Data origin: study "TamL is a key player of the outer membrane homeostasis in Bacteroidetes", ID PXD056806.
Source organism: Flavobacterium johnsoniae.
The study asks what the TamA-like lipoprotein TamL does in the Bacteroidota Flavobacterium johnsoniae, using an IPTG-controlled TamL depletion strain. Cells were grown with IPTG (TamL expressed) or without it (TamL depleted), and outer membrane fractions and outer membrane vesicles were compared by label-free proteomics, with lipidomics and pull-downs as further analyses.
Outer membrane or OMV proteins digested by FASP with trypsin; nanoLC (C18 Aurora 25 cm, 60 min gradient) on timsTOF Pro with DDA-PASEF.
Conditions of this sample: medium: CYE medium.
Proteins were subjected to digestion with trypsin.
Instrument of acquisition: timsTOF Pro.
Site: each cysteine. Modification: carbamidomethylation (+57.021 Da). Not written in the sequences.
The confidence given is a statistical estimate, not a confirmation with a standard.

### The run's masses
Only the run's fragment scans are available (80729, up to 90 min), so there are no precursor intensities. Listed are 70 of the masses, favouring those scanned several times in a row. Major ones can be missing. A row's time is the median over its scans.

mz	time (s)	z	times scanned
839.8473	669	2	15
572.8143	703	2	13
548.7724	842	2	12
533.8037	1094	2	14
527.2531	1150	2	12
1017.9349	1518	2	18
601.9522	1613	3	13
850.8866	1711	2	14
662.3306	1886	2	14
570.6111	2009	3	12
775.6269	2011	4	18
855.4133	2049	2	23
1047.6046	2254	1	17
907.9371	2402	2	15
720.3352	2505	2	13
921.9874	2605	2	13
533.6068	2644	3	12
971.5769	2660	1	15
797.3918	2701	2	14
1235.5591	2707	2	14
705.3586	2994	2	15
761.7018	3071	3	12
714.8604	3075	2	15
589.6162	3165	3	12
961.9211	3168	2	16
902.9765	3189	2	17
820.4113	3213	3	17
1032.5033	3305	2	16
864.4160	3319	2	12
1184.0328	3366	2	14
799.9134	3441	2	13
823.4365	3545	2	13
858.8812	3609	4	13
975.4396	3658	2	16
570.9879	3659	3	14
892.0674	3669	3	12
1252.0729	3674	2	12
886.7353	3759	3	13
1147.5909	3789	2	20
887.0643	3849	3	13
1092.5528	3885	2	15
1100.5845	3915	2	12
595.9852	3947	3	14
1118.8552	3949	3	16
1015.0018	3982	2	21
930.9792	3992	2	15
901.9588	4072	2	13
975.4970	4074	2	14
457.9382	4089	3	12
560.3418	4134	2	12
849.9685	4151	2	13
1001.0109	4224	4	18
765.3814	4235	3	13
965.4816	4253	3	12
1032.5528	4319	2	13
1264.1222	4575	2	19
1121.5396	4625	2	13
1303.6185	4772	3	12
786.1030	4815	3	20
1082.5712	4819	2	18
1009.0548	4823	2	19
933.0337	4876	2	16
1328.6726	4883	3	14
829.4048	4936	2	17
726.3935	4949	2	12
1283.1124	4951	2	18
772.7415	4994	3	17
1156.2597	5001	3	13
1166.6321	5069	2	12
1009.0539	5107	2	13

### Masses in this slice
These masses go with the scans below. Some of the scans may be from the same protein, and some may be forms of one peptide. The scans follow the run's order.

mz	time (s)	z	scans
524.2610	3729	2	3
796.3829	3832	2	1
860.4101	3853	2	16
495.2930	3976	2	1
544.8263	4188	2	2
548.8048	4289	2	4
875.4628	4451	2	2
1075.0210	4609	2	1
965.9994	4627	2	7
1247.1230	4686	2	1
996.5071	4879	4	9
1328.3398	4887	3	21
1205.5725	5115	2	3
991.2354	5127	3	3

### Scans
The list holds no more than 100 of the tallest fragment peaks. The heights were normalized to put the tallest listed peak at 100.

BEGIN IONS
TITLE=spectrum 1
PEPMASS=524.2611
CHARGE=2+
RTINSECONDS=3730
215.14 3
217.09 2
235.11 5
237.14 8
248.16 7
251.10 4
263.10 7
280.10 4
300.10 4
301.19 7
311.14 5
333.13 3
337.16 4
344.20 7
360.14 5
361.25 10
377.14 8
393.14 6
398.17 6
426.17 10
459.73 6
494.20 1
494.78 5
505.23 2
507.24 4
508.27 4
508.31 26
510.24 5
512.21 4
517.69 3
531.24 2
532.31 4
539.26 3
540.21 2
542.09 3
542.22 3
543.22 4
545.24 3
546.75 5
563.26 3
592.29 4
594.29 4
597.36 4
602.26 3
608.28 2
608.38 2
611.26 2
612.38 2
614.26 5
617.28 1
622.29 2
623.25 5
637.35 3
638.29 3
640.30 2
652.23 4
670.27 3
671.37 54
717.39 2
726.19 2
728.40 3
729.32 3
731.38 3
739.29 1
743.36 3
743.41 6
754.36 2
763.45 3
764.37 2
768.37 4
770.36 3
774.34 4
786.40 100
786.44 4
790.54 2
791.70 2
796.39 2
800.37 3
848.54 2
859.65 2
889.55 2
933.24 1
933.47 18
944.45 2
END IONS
Best hit: GGFDYFITK
Chance of being right: 0.99
Fragment matches:
m/z 248.16: y2
m/z 361.25: y3
m/z 377.14: b4
m/z 426.17: FDY internal
m/z 508.31: y4
m/z 512.21: a5
m/z 540.21: b5
m/z 671.37: y5
m/z 786.40: y6
m/z 800.37: b7
m/z 933.47: y7

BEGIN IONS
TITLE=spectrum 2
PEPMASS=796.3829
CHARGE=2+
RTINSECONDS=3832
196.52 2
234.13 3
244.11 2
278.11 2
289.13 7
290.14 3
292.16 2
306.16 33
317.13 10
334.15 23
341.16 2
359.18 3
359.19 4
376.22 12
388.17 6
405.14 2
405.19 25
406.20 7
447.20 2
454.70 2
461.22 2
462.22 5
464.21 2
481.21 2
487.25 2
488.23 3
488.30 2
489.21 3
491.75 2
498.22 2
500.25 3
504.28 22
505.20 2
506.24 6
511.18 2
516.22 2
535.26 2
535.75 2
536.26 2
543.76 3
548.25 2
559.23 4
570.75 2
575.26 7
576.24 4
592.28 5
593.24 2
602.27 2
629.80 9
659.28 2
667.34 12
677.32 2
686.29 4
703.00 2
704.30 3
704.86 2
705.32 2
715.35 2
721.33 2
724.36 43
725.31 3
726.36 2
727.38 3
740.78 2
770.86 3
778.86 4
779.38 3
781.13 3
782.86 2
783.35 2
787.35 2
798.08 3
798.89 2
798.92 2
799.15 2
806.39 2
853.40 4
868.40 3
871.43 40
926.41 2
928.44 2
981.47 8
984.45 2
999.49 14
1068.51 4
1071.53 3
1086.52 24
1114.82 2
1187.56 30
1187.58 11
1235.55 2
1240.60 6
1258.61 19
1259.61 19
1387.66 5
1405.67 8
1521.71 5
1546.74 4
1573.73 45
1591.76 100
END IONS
Best hit: WFATSQFGYQQTK
Chance of being right: 0.99
Fragment matches:
m/z 306.16: a2
m/z 334.15: b2
m/z 359.19: y3-17
m/z 376.22: y3
m/z 405.19: b3
m/z 464.21: TSQF internal
m/z 487.25: y4-17
m/z 488.23: b4-18
m/z 500.25: y8^2
m/z 504.28: y4
m/z 506.24: b4
m/z 535.26: y9-17^2
m/z 543.76: y9^2
m/z 575.26: b5-18
m/z 629.80: y11^2
m/z 667.34: y5
m/z 704.30: b6-17
m/z 721.33: b6
m/z 724.36: y6
m/z 868.40: b7
m/z 871.43: y7
m/z 981.47: y8-18
m/z 999.49: y8
m/z 1068.51: y9-18
m/z 1086.52: y9
m/z 1187.58: y10
m/z 1240.60: y11-18
m/z 1258.61: y11
m/z 1259.61: y11 M+1
m/z 1387.66: y12-18
m/z 1405.67: y12
m/z 1591.76: precursor

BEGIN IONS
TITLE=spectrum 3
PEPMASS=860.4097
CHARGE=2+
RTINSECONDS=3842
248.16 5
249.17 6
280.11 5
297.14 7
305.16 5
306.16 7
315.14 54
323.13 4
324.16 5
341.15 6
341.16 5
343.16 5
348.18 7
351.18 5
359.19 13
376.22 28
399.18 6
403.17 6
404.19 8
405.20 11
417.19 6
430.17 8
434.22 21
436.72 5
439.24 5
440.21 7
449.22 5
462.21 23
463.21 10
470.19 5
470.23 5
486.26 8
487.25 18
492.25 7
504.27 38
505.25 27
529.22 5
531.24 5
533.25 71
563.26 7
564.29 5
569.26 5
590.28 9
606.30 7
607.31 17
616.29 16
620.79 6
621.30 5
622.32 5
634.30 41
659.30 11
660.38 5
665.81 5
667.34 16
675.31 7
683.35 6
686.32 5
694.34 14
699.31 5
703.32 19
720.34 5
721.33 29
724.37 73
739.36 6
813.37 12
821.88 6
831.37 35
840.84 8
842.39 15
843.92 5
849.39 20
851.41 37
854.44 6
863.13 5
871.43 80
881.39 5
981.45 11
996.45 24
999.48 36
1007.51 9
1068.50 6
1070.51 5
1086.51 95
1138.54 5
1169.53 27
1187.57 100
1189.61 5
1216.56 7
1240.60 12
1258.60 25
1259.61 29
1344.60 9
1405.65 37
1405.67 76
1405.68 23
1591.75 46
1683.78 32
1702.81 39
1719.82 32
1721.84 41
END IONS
Against scan 2, this peptide measures about 128.05 Da heavier. Shared peaks include scan 2's y5, y6, y7, y8, y9, y10, y11 and y12. Moved by the same mass: that scan's b2 to 462.21 (b4 here), b3 to 533.25 (b5 here), b4 to 634.30 (b6 here), b6 to 849.39 (b8 here), b7 to 996.45 (b9 here).
Best hit: GAWFATSQFGYQQTK
Chance of being right: 0.99
Fragment matches:
m/z 248.16: y2
m/z 297.14: b3-18
m/z 315.14: b3
m/z 359.19: y3-17
m/z 376.22: y3
m/z 434.22: a4
m/z 462.21: b4
m/z 486.26: y4-18
m/z 487.25: y4-17
m/z 504.27: y4
m/z 505.25: a5
m/z 533.25: b5
m/z 606.30: a6
m/z 616.29: b6-18
m/z 620.79: y11-18^2
m/z 634.30: b6
m/z 667.34: y5
m/z 694.34: y12-18^2
m/z 703.32: b7-18
m/z 721.33: b7
m/z 724.37: y6
m/z 831.37: b8-18
m/z 849.39: b8
m/z 851.41: precursor-18^2
m/z 871.43: y7
m/z 996.45: b9
m/z 999.48: y8
m/z 1068.50: y9-18
m/z 1086.51: y9
m/z 1187.57: y10
m/z 1240.60: y11-18
m/z 1258.60: y11
m/z 1259.61: y11 M+1
m/z 1344.60: b12
m/z 1405.68: y12
m/z 1591.75: y13
m/z 1719.82: precursor

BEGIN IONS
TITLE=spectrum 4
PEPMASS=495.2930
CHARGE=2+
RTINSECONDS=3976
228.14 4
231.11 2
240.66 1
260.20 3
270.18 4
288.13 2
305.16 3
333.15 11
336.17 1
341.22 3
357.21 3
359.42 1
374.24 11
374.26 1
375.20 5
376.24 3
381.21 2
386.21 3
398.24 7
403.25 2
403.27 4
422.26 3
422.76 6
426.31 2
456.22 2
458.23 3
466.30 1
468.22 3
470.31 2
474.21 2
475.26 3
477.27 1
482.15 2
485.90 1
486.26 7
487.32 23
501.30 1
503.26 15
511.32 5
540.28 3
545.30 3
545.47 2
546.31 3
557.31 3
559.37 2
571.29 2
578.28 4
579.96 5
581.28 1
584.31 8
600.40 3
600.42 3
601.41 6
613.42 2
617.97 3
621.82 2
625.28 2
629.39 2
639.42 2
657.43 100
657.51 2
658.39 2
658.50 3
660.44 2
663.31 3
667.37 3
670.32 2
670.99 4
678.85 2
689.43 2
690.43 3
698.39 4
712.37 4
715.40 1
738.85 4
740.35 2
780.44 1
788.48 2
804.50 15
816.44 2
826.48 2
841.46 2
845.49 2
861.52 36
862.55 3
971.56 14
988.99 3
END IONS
Best hit: GAGFGLINIK
Chance of being right: 0.99
Fragment matches:
m/z 228.14: IN internal
m/z 260.20: y2
m/z 333.15: b4
m/z 374.24: y3
m/z 375.20: GFGL internal
m/z 398.24: GLIN internal
m/z 470.31: y4-17
m/z 487.32: y4
m/z 503.26: b6
m/z 600.42: y5
m/z 657.43: y6
m/z 712.37: b8-18
m/z 804.50: y7
m/z 861.52: y8

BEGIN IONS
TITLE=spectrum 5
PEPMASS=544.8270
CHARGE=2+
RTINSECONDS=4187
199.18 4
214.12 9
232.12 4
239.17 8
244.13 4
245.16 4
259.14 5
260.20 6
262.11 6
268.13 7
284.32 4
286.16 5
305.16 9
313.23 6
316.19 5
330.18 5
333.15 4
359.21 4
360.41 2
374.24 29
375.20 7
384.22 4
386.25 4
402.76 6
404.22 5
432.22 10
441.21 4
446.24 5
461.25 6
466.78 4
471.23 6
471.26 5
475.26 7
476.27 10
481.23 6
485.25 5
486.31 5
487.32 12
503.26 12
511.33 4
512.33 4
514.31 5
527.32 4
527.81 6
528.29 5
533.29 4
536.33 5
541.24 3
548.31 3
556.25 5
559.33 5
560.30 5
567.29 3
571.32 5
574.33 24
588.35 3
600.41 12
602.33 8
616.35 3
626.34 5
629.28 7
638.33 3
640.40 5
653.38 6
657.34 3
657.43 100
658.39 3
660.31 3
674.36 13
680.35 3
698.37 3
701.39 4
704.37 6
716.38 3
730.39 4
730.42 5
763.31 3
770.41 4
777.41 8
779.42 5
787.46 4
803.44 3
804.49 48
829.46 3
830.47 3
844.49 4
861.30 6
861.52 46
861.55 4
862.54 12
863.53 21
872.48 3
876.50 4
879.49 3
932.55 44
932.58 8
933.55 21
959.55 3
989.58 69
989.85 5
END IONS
Against scan 4, the neutral mass is about 99.07 Da heavier. The peaks in common include scan 4's y2, y3, y4, y5, y6, y7 and y8. Shifted by that mass: that scan's b4 to 432.22 (b5 here), b6 to 602.33 (b7 here).
Best hit: VGAGFGLINIK
Chance of being right: 0.99
Fragment matches:
m/z 260.20: y2
m/z 333.15: GAGF internal
m/z 374.24: y3
m/z 375.20: GFGL internal
m/z 402.76: y7^2
m/z 404.22: a5
m/z 432.22: b5
m/z 466.78: y9^2
m/z 471.23: b6-18
m/z 487.32: y4
m/z 600.41: y5
m/z 602.33: b7
m/z 640.40: y6-17
m/z 657.43: y6
m/z 787.46: y7-17
m/z 804.49: y7
m/z 829.46: b9
m/z 844.49: y8-17
m/z 861.52: y8
m/z 932.55: y9
m/z 989.58: y10

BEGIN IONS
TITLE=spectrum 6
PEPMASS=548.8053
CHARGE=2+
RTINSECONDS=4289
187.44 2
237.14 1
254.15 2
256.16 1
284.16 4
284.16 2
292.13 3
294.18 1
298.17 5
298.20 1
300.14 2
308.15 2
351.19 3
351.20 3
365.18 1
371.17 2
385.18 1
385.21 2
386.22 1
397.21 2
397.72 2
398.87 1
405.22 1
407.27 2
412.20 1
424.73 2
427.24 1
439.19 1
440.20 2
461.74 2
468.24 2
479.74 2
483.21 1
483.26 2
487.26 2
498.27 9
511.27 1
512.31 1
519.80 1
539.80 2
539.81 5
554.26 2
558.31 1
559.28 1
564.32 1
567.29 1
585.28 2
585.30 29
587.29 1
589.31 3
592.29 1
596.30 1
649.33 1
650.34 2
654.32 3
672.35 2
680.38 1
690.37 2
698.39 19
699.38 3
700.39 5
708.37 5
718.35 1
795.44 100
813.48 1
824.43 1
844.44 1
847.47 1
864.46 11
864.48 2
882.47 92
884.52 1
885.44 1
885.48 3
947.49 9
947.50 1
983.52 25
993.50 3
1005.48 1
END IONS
Best hit: LTSPLSFGFK
Chance of being right: 0.99
Fragment matches:
m/z 284.16: y5-18^2
m/z 284.16: b3-18
m/z 292.13: SFG internal
m/z 298.17: SPL internal
m/z 351.20: y3
m/z 385.21: SPLS internal
m/z 483.26: y9-18^2
m/z 498.27: y4
m/z 512.31: b5
m/z 539.80: precursor-18^2
m/z 567.29: y5-18
m/z 585.30: y5
m/z 680.38: y6-18
m/z 698.39: y6
m/z 795.44: y7
m/z 864.46: y8-18
m/z 882.47: y8
m/z 983.52: y9

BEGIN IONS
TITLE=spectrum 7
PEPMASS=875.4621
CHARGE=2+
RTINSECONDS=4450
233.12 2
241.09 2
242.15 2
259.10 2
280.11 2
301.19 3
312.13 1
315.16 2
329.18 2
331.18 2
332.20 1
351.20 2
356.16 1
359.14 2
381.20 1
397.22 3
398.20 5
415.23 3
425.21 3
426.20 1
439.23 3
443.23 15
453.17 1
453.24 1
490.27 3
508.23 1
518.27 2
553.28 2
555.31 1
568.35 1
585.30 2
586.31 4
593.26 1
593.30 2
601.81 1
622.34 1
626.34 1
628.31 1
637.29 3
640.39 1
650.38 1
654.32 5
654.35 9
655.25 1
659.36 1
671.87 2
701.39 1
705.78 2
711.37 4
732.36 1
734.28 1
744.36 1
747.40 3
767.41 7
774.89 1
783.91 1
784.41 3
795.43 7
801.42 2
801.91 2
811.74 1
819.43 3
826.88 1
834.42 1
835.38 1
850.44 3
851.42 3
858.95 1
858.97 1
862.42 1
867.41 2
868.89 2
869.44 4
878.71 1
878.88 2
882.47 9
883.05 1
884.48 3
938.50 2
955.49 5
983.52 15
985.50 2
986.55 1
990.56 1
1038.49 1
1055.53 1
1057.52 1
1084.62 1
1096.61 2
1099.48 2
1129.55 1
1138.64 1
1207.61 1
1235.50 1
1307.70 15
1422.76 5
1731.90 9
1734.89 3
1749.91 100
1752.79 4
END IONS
Compared with scan 6, this peptide measures about 653.31 Da heavier. Shared peaks include that scan's y3, y5, y7, y8 and y9.
Best hit: LAGSNPNLTSPLSFGFK
Chance of being right: 0.99
Fragment matches:
m/z 241.09: GSN-18 internal
m/z 242.15: b3
m/z 259.10: GSN internal
m/z 329.18: b4
m/z 351.20: y3
m/z 415.23: a5
m/z 425.21: b5-18
m/z 426.20: b5-17
m/z 439.23: NPNL internal
m/z 443.23: b5
m/z 585.30: y5
m/z 637.29: b7-17
m/z 654.32: b7
m/z 654.35: y12^2
m/z 711.37: y13^2
m/z 767.41: b8
m/z 774.89: y15-17^2
m/z 795.43: y7
m/z 850.44: b9-18
m/z 851.42: b9-17
m/z 882.47: y8
m/z 955.49: b10
m/z 983.52: y9
m/z 1096.61: y10
m/z 1307.70: y12
m/z 1749.91: precursor

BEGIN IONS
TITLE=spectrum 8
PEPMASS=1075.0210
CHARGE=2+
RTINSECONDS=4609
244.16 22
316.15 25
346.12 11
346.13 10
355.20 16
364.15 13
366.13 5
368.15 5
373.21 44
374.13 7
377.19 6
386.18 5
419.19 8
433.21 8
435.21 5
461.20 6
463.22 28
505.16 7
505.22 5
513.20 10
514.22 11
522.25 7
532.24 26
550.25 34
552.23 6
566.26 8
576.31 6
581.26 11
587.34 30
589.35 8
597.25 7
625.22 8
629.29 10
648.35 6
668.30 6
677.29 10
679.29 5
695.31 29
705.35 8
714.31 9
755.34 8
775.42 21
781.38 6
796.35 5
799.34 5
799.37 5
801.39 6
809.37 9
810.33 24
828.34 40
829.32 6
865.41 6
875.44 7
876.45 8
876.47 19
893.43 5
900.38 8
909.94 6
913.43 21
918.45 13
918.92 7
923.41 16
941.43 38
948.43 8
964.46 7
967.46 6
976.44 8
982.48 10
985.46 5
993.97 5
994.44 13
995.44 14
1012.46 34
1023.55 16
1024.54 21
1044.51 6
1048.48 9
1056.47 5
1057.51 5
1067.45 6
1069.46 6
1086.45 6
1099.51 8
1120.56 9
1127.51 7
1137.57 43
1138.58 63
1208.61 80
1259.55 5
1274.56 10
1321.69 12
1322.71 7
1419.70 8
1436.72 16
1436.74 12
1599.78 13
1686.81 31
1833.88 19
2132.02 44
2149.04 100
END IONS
Best hit: SVEFSYDLANFTSTTLEPK
Chance of being right: 0.50
Next best: SVEFSYDLANFTSTTIEPK (0.50)
The I/L forms fit the peaks equally well.
Fragment matches for the leading candidate:
m/z 244.16: y2
m/z 316.15: b3
m/z 355.20: y3-18
m/z 364.15: EFS internal
m/z 366.13: SYD internal
m/z 373.21: y3
m/z 463.22: b4
m/z 513.20: FSYD internal
m/z 522.25: a5
m/z 532.24: b5-18
m/z 550.25: b5
m/z 587.34: y5
m/z 695.31: b6-18
m/z 775.42: y7
m/z 810.33: b7-18
m/z 828.34: b7
m/z 876.47: y8
m/z 913.43: a8
m/z 923.41: b8-18
m/z 941.43: b8
m/z 994.44: b9-18
m/z 995.44: b9-18 M+1
m/z 1012.46: b9
m/z 1023.55: y9
m/z 1120.56: y10-17
m/z 1137.57: y10
m/z 1208.61: y11
m/z 1321.69: y12
m/z 1419.70: y13-17
m/z 1436.72: y13
m/z 1599.78: y14
m/z 1686.81: y15
m/z 1833.88: y16

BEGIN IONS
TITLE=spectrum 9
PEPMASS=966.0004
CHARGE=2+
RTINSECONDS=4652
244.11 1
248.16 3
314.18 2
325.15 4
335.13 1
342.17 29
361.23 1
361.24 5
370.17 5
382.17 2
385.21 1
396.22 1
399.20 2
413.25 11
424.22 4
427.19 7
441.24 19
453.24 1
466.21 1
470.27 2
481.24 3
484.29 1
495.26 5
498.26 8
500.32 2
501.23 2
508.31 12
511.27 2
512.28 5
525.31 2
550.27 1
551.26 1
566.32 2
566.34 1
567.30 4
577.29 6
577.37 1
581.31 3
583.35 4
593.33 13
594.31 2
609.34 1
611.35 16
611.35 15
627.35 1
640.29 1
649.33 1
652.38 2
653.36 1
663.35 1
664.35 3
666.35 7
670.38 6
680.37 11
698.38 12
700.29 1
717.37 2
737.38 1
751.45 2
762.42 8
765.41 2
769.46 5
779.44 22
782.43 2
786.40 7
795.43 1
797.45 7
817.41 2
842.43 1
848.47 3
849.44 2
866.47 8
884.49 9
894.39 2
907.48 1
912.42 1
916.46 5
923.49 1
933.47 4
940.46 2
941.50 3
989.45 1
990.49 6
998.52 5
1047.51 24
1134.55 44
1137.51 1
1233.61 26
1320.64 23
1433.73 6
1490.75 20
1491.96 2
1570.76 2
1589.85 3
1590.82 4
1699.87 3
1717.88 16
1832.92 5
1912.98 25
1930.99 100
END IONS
Against scan 1, the neutral mass is about 883.48 Da heavier. The peaks in common include scan 1's y2, y3, y4, y6 and y7.
Best hit: VNQVGLSVSGGFDYFITK
Chance of being right: 0.99
Fragment matches:
m/z 248.16: y2
m/z 314.18: a3
m/z 325.15: b3-17
m/z 342.17: b3
m/z 361.24: y3
m/z 399.20: NQVG internal
m/z 413.25: a4
m/z 424.22: b4-17
m/z 441.24: b4
m/z 481.24: b5-17
m/z 498.26: b5
m/z 508.31: y4
m/z 583.35: a6
m/z 611.35: b6
m/z 653.36: y5-18
m/z 680.37: b7-18
m/z 698.38: b7
m/z 717.37: y13^2
m/z 779.44: b8-18
m/z 786.40: y6
m/z 797.45: b8
m/z 866.47: b9-18
m/z 884.49: b9
m/z 916.46: y17^2
m/z 923.49: b10-18
m/z 933.47: y7
m/z 941.50: b10
m/z 990.49: y8
m/z 998.52: b11
m/z 1047.51: y9
m/z 1134.55: y10
m/z 1233.61: y11
m/z 1320.64: y12
m/z 1433.73: y13
m/z 1490.75: y14
m/z 1570.76: b15
m/z 1589.85: y15
m/z 1699.87: y16-18
m/z 1717.88: y16
m/z 1930.99: precursor

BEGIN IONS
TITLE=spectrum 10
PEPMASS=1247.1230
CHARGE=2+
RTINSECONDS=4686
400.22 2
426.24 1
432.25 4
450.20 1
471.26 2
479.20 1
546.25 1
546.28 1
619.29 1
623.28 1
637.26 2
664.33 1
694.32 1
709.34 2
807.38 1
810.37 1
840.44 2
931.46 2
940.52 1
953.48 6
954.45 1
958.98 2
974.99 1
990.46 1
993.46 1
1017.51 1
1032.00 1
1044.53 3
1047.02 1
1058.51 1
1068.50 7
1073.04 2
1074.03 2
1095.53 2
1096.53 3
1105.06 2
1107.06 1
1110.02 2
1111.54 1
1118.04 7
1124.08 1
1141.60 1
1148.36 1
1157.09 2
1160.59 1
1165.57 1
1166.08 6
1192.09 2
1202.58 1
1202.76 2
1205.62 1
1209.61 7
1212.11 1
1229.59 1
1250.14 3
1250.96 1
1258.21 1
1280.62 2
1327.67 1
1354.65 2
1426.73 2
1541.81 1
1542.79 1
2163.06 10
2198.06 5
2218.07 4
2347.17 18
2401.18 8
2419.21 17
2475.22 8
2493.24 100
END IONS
Best hit: TTVTNFGLAHVANVDPFYNTALAG
Chance of being right: 0.90
Fragment matches:
m/z 400.22: NTAL internal
m/z 432.25: y5
m/z 450.20: YNTA internal
m/z 546.28: y6
m/z 623.28: PFYNT internal
m/z 664.33: b6
m/z 694.32: PFYNTA internal
m/z 953.48: y9
m/z 1068.50: y10
m/z 1073.04: b20-18^2
m/z 1096.53: y21^2
m/z 1141.60: b11
m/z 1165.57: b22-17^2
m/z 1209.61: b23^2
m/z 2163.06: b20
m/z 2347.17: b22
m/z 2401.18: b23-17
m/z 2493.24: precursor

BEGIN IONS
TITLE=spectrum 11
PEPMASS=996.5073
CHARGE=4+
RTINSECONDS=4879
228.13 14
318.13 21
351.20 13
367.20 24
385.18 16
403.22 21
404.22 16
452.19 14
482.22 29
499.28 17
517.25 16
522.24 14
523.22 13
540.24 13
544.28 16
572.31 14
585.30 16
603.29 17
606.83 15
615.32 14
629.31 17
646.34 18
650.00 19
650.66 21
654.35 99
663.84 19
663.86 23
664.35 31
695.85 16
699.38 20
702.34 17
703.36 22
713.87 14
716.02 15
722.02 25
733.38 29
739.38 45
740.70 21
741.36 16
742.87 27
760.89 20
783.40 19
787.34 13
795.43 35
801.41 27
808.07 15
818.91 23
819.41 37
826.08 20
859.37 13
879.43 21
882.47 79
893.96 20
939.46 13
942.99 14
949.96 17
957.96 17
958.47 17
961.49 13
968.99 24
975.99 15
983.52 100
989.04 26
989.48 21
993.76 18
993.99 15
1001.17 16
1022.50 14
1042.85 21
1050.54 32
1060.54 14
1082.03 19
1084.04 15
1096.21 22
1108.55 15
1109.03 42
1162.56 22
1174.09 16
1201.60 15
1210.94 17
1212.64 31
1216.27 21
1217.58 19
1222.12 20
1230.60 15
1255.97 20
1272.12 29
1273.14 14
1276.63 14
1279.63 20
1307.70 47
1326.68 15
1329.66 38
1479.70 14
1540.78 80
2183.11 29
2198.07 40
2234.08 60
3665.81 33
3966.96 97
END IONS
Against scan 7, this peptide measures about 2233.09 Da heavier. Shared peaks include scan 7's y3, y5, y7, y8, y9, y12 and y12^2.
Best hit: TTVTNFGLAHVANVDPFYNTALAGSNPNLTSPLSFGFK
Chance of being right: 0.90
Fragment matches:
m/z 351.20: y3
m/z 403.22: b4
m/z 517.25: b5
m/z 523.22: DPFY internal
m/z 585.30: y5
m/z 606.83: b12^2
m/z 654.35: y12^2
m/z 663.84: b13^2
m/z 783.40: y15^2
m/z 795.43: y7
m/z 818.91: y16^2
m/z 819.41: b16^2
m/z 882.47: y8
m/z 983.52: y9
m/z 1022.50: b19-18^2
m/z 1050.54: y30^3
m/z 1082.03: b20^2
m/z 1108.55: b21-18^2
m/z 1109.03: b21-17^2
m/z 1174.09: b22^2
m/z 1212.64: b12
m/z 1222.12: y23^2
m/z 1273.14: b25-17^2
m/z 1279.63: y24^2
m/z 1307.70: y12
m/z 1326.68: b13
m/z 1329.66: b26-18^2
m/z 1540.78: b15
m/z 2234.08: b21

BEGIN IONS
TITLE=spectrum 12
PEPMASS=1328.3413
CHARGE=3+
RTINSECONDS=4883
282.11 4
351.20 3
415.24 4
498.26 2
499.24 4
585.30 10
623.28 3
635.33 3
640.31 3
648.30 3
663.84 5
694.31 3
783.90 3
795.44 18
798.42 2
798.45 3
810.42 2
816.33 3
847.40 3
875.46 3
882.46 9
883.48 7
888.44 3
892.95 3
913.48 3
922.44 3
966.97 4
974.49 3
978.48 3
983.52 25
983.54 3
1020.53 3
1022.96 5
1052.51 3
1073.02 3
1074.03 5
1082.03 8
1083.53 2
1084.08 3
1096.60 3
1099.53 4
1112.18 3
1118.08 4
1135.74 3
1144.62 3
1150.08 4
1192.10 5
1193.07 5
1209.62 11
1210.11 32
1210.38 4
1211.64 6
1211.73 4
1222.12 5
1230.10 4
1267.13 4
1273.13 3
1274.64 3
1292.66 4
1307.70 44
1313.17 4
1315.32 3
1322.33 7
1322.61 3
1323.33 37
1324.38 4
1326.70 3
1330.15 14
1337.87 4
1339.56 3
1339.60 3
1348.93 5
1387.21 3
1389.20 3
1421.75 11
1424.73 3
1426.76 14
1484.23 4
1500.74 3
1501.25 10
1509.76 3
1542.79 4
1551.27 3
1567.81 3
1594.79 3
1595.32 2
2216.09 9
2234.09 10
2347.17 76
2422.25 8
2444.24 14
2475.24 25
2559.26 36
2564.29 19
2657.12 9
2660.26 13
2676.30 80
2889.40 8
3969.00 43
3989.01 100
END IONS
Same neutral mass as scan 11, in a different charge state and at about the same time. Recurring here: that scan's b21, y3, y5, y7, y8, y9, y12 and y23^2.
Best hit: TTVTNFGLAHVANVDPFYNTALAGSNPNLTSPLSFGFK
Chance of being right: 0.99
Fragment matches:
m/z 351.20: y3
m/z 498.26: y4
m/z 585.30: y5
m/z 623.28: PFYNT internal
m/z 663.84: b13^2
m/z 795.44: y7
m/z 810.42: b16-18^2
m/z 875.46: y17^2
m/z 882.46: y8
m/z 888.44: b9-17
m/z 892.95: b17^2
m/z 974.49: b18^2
m/z 983.52: y9
m/z 1073.02: b20-18^2
m/z 1082.03: b20^2
m/z 1096.60: y10
m/z 1209.62: b23^2
m/z 1222.12: y23^2
m/z 1273.13: b25-17^2
m/z 1307.70: y12
m/z 1322.33: precursor-18^3
m/z 1326.70: b13
m/z 1330.15: b26-17^2
m/z 1387.21: b27^2
m/z 1421.75: y13
m/z 1500.74: b29^2
m/z 1501.25: b29^2 M+1
m/z 1542.79: b30-17^2
m/z 1551.27: b30^2
m/z 1594.79: b31^2
m/z 2216.09: b21-18
m/z 2234.09: b21
m/z 2347.17: b22
m/z 2475.24: b24
m/z 2676.30: b26

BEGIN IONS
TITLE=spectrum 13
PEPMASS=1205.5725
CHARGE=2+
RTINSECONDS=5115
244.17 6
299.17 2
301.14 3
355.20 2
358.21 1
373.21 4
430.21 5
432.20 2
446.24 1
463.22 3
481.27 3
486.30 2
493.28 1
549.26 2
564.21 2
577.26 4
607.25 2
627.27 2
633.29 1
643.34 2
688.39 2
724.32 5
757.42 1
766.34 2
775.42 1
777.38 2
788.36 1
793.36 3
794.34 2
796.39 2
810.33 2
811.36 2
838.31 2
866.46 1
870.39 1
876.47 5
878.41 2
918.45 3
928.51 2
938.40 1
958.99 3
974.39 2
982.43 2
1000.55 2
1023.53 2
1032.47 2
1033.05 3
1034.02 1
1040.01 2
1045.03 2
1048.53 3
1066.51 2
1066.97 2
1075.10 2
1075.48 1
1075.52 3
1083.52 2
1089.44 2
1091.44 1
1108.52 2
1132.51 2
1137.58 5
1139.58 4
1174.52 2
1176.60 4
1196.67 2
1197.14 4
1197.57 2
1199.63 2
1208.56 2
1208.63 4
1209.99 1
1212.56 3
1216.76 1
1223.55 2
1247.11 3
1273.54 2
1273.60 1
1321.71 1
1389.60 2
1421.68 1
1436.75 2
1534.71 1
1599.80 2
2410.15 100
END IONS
Best hit: NFSVEFSYDLANFTSTTLEPK
Chance of being right: 0.80
Next best: NFSVEFSYDLANFTSTTIEPK (0.15)
The I/L forms fit the peaks equally well.
Fragment matches for the leading candidate:
m/z 244.17: y2
m/z 299.17: LAN internal
m/z 355.20: y3-18
m/z 373.21: y3
m/z 430.21: b4-18
m/z 463.22: FSVE internal
m/z 486.30: y4
m/z 549.26: a5
m/z 577.26: b5
m/z 688.39: y6
m/z 724.32: b6
m/z 757.42: y7-18
m/z 775.42: y7
m/z 793.36: b7-18
m/z 794.34: b7-17
m/z 811.36: b7
m/z 876.47: y8
m/z 1023.53: y9
m/z 1066.51: y19-17^2
m/z 1089.44: b9
m/z 1137.58: y10
m/z 1208.63: y11
m/z 1273.60: b11
m/z 1321.71: y12
m/z 1436.75: y13
m/z 1534.71: b13
m/z 1599.80: y14
m/z 2410.15: precursor

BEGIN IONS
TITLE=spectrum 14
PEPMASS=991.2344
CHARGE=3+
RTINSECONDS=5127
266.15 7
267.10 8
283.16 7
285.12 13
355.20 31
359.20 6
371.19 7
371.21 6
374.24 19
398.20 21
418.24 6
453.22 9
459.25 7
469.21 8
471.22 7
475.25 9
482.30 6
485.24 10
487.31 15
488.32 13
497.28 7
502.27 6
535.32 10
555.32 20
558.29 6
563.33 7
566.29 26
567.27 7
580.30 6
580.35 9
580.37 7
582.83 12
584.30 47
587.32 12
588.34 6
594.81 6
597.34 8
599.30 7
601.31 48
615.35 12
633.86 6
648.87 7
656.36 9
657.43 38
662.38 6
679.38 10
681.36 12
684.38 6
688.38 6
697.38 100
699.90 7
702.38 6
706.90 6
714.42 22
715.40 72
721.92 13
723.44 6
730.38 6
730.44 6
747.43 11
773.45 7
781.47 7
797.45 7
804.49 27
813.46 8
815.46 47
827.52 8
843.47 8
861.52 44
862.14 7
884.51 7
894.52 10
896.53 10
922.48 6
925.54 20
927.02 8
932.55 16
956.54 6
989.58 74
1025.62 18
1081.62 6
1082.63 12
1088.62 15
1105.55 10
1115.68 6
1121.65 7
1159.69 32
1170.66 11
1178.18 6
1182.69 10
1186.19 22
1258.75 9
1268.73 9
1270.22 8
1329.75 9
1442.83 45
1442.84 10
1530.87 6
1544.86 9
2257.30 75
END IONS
Against scan 5, the neutral mass is about 1883.04 Da heavier. Shared peaks include that scan's y3, y6, y7, y8, y9 and y10.
Best hit: NTSLSVLPIVGTFVTPSVAVGAGFGLINIK
Chance of being right: 0.90
Fragment matches:
m/z 285.12: b3-18
m/z 355.20: PSVA internal
m/z 374.24: y3
m/z 398.20: b4-18
m/z 485.24: b5-18
m/z 580.35: y12^2
m/z 584.30: b6-18
m/z 615.35: PIVGTF internal
m/z 657.43: y6
m/z 697.38: b7-18
m/z 715.40: b7
m/z 721.92: y15^2
m/z 804.49: y7
m/z 813.46: y17-17^2
m/z 861.52: y8
m/z 925.54: b9
m/z 932.55: y9
m/z 989.58: y10
m/z 1081.62: b11
m/z 1159.69: y12
m/z 1182.69: b12
m/z 1258.75: y13
m/z 1270.22: y26-17^2
m/z 1329.75: b13
m/z 1442.83: y15
m/z 2257.30: y23

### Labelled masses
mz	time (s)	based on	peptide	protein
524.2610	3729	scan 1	GGFDYFITK	Uncharacterized protein (A5FEB7)
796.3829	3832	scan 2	WFATSQFGYQQTK	Uncharacterized protein (A5FEB7)
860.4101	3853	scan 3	GAWFATSQFGYQQTK	Uncharacterized protein (A5FEB7)
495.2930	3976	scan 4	GAGFGLINIK	Uncharacterized protein (A5FEB7)
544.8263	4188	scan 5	VGAGFGLINIK	Uncharacterized protein (A5FEB7)
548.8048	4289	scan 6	LTSPLSFGFK	Uncharacterized protein (A5FEB7)
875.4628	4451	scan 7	LAGSNPNLTSPLSFGFK	Uncharacterized protein (A5FEB7)
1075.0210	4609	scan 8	SVEFSYDLANFTSTTLEPK (I or L uncertain)	Uncharacterized protein (A5FEB7)
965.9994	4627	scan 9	VNQVGLSVSGGFDYFITK	Uncharacterized protein (A5FEB7)
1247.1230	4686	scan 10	TTVTNFGLAHVANVDPFYNTALAG	Uncharacterized protein (A5FEB7)
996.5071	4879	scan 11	TTVTNFGLAHVANVDPFYNTALAGSNPNLTSPLSFGFK	Uncharacterized protein (A5FEB7)
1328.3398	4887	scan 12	TTVTNFGLAHVANVDPFYNTALAGSNPNLTSPLSFGFK	Uncharacterized protein (A5FEB7)
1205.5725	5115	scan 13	NFSVEFSYDLANFTSTTLEPK (I or L uncertain)	Uncharacterized protein (A5FEB7)
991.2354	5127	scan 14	NTSLSVLPIVGTFVTPSVAVGAGFGLINIK	Uncharacterized protein (A5FEB7)

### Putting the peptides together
- Scans 1, 2, 3, 4, 5, 6, 7, 8, 9, 10, 11, 12, 13 and 14: 13 peptides of Uncharacterized protein (Fjoh_3442, A5FEB7). These scans cover residues 28-42, 48-77, 129-167 and 172-209 of its 212 residues.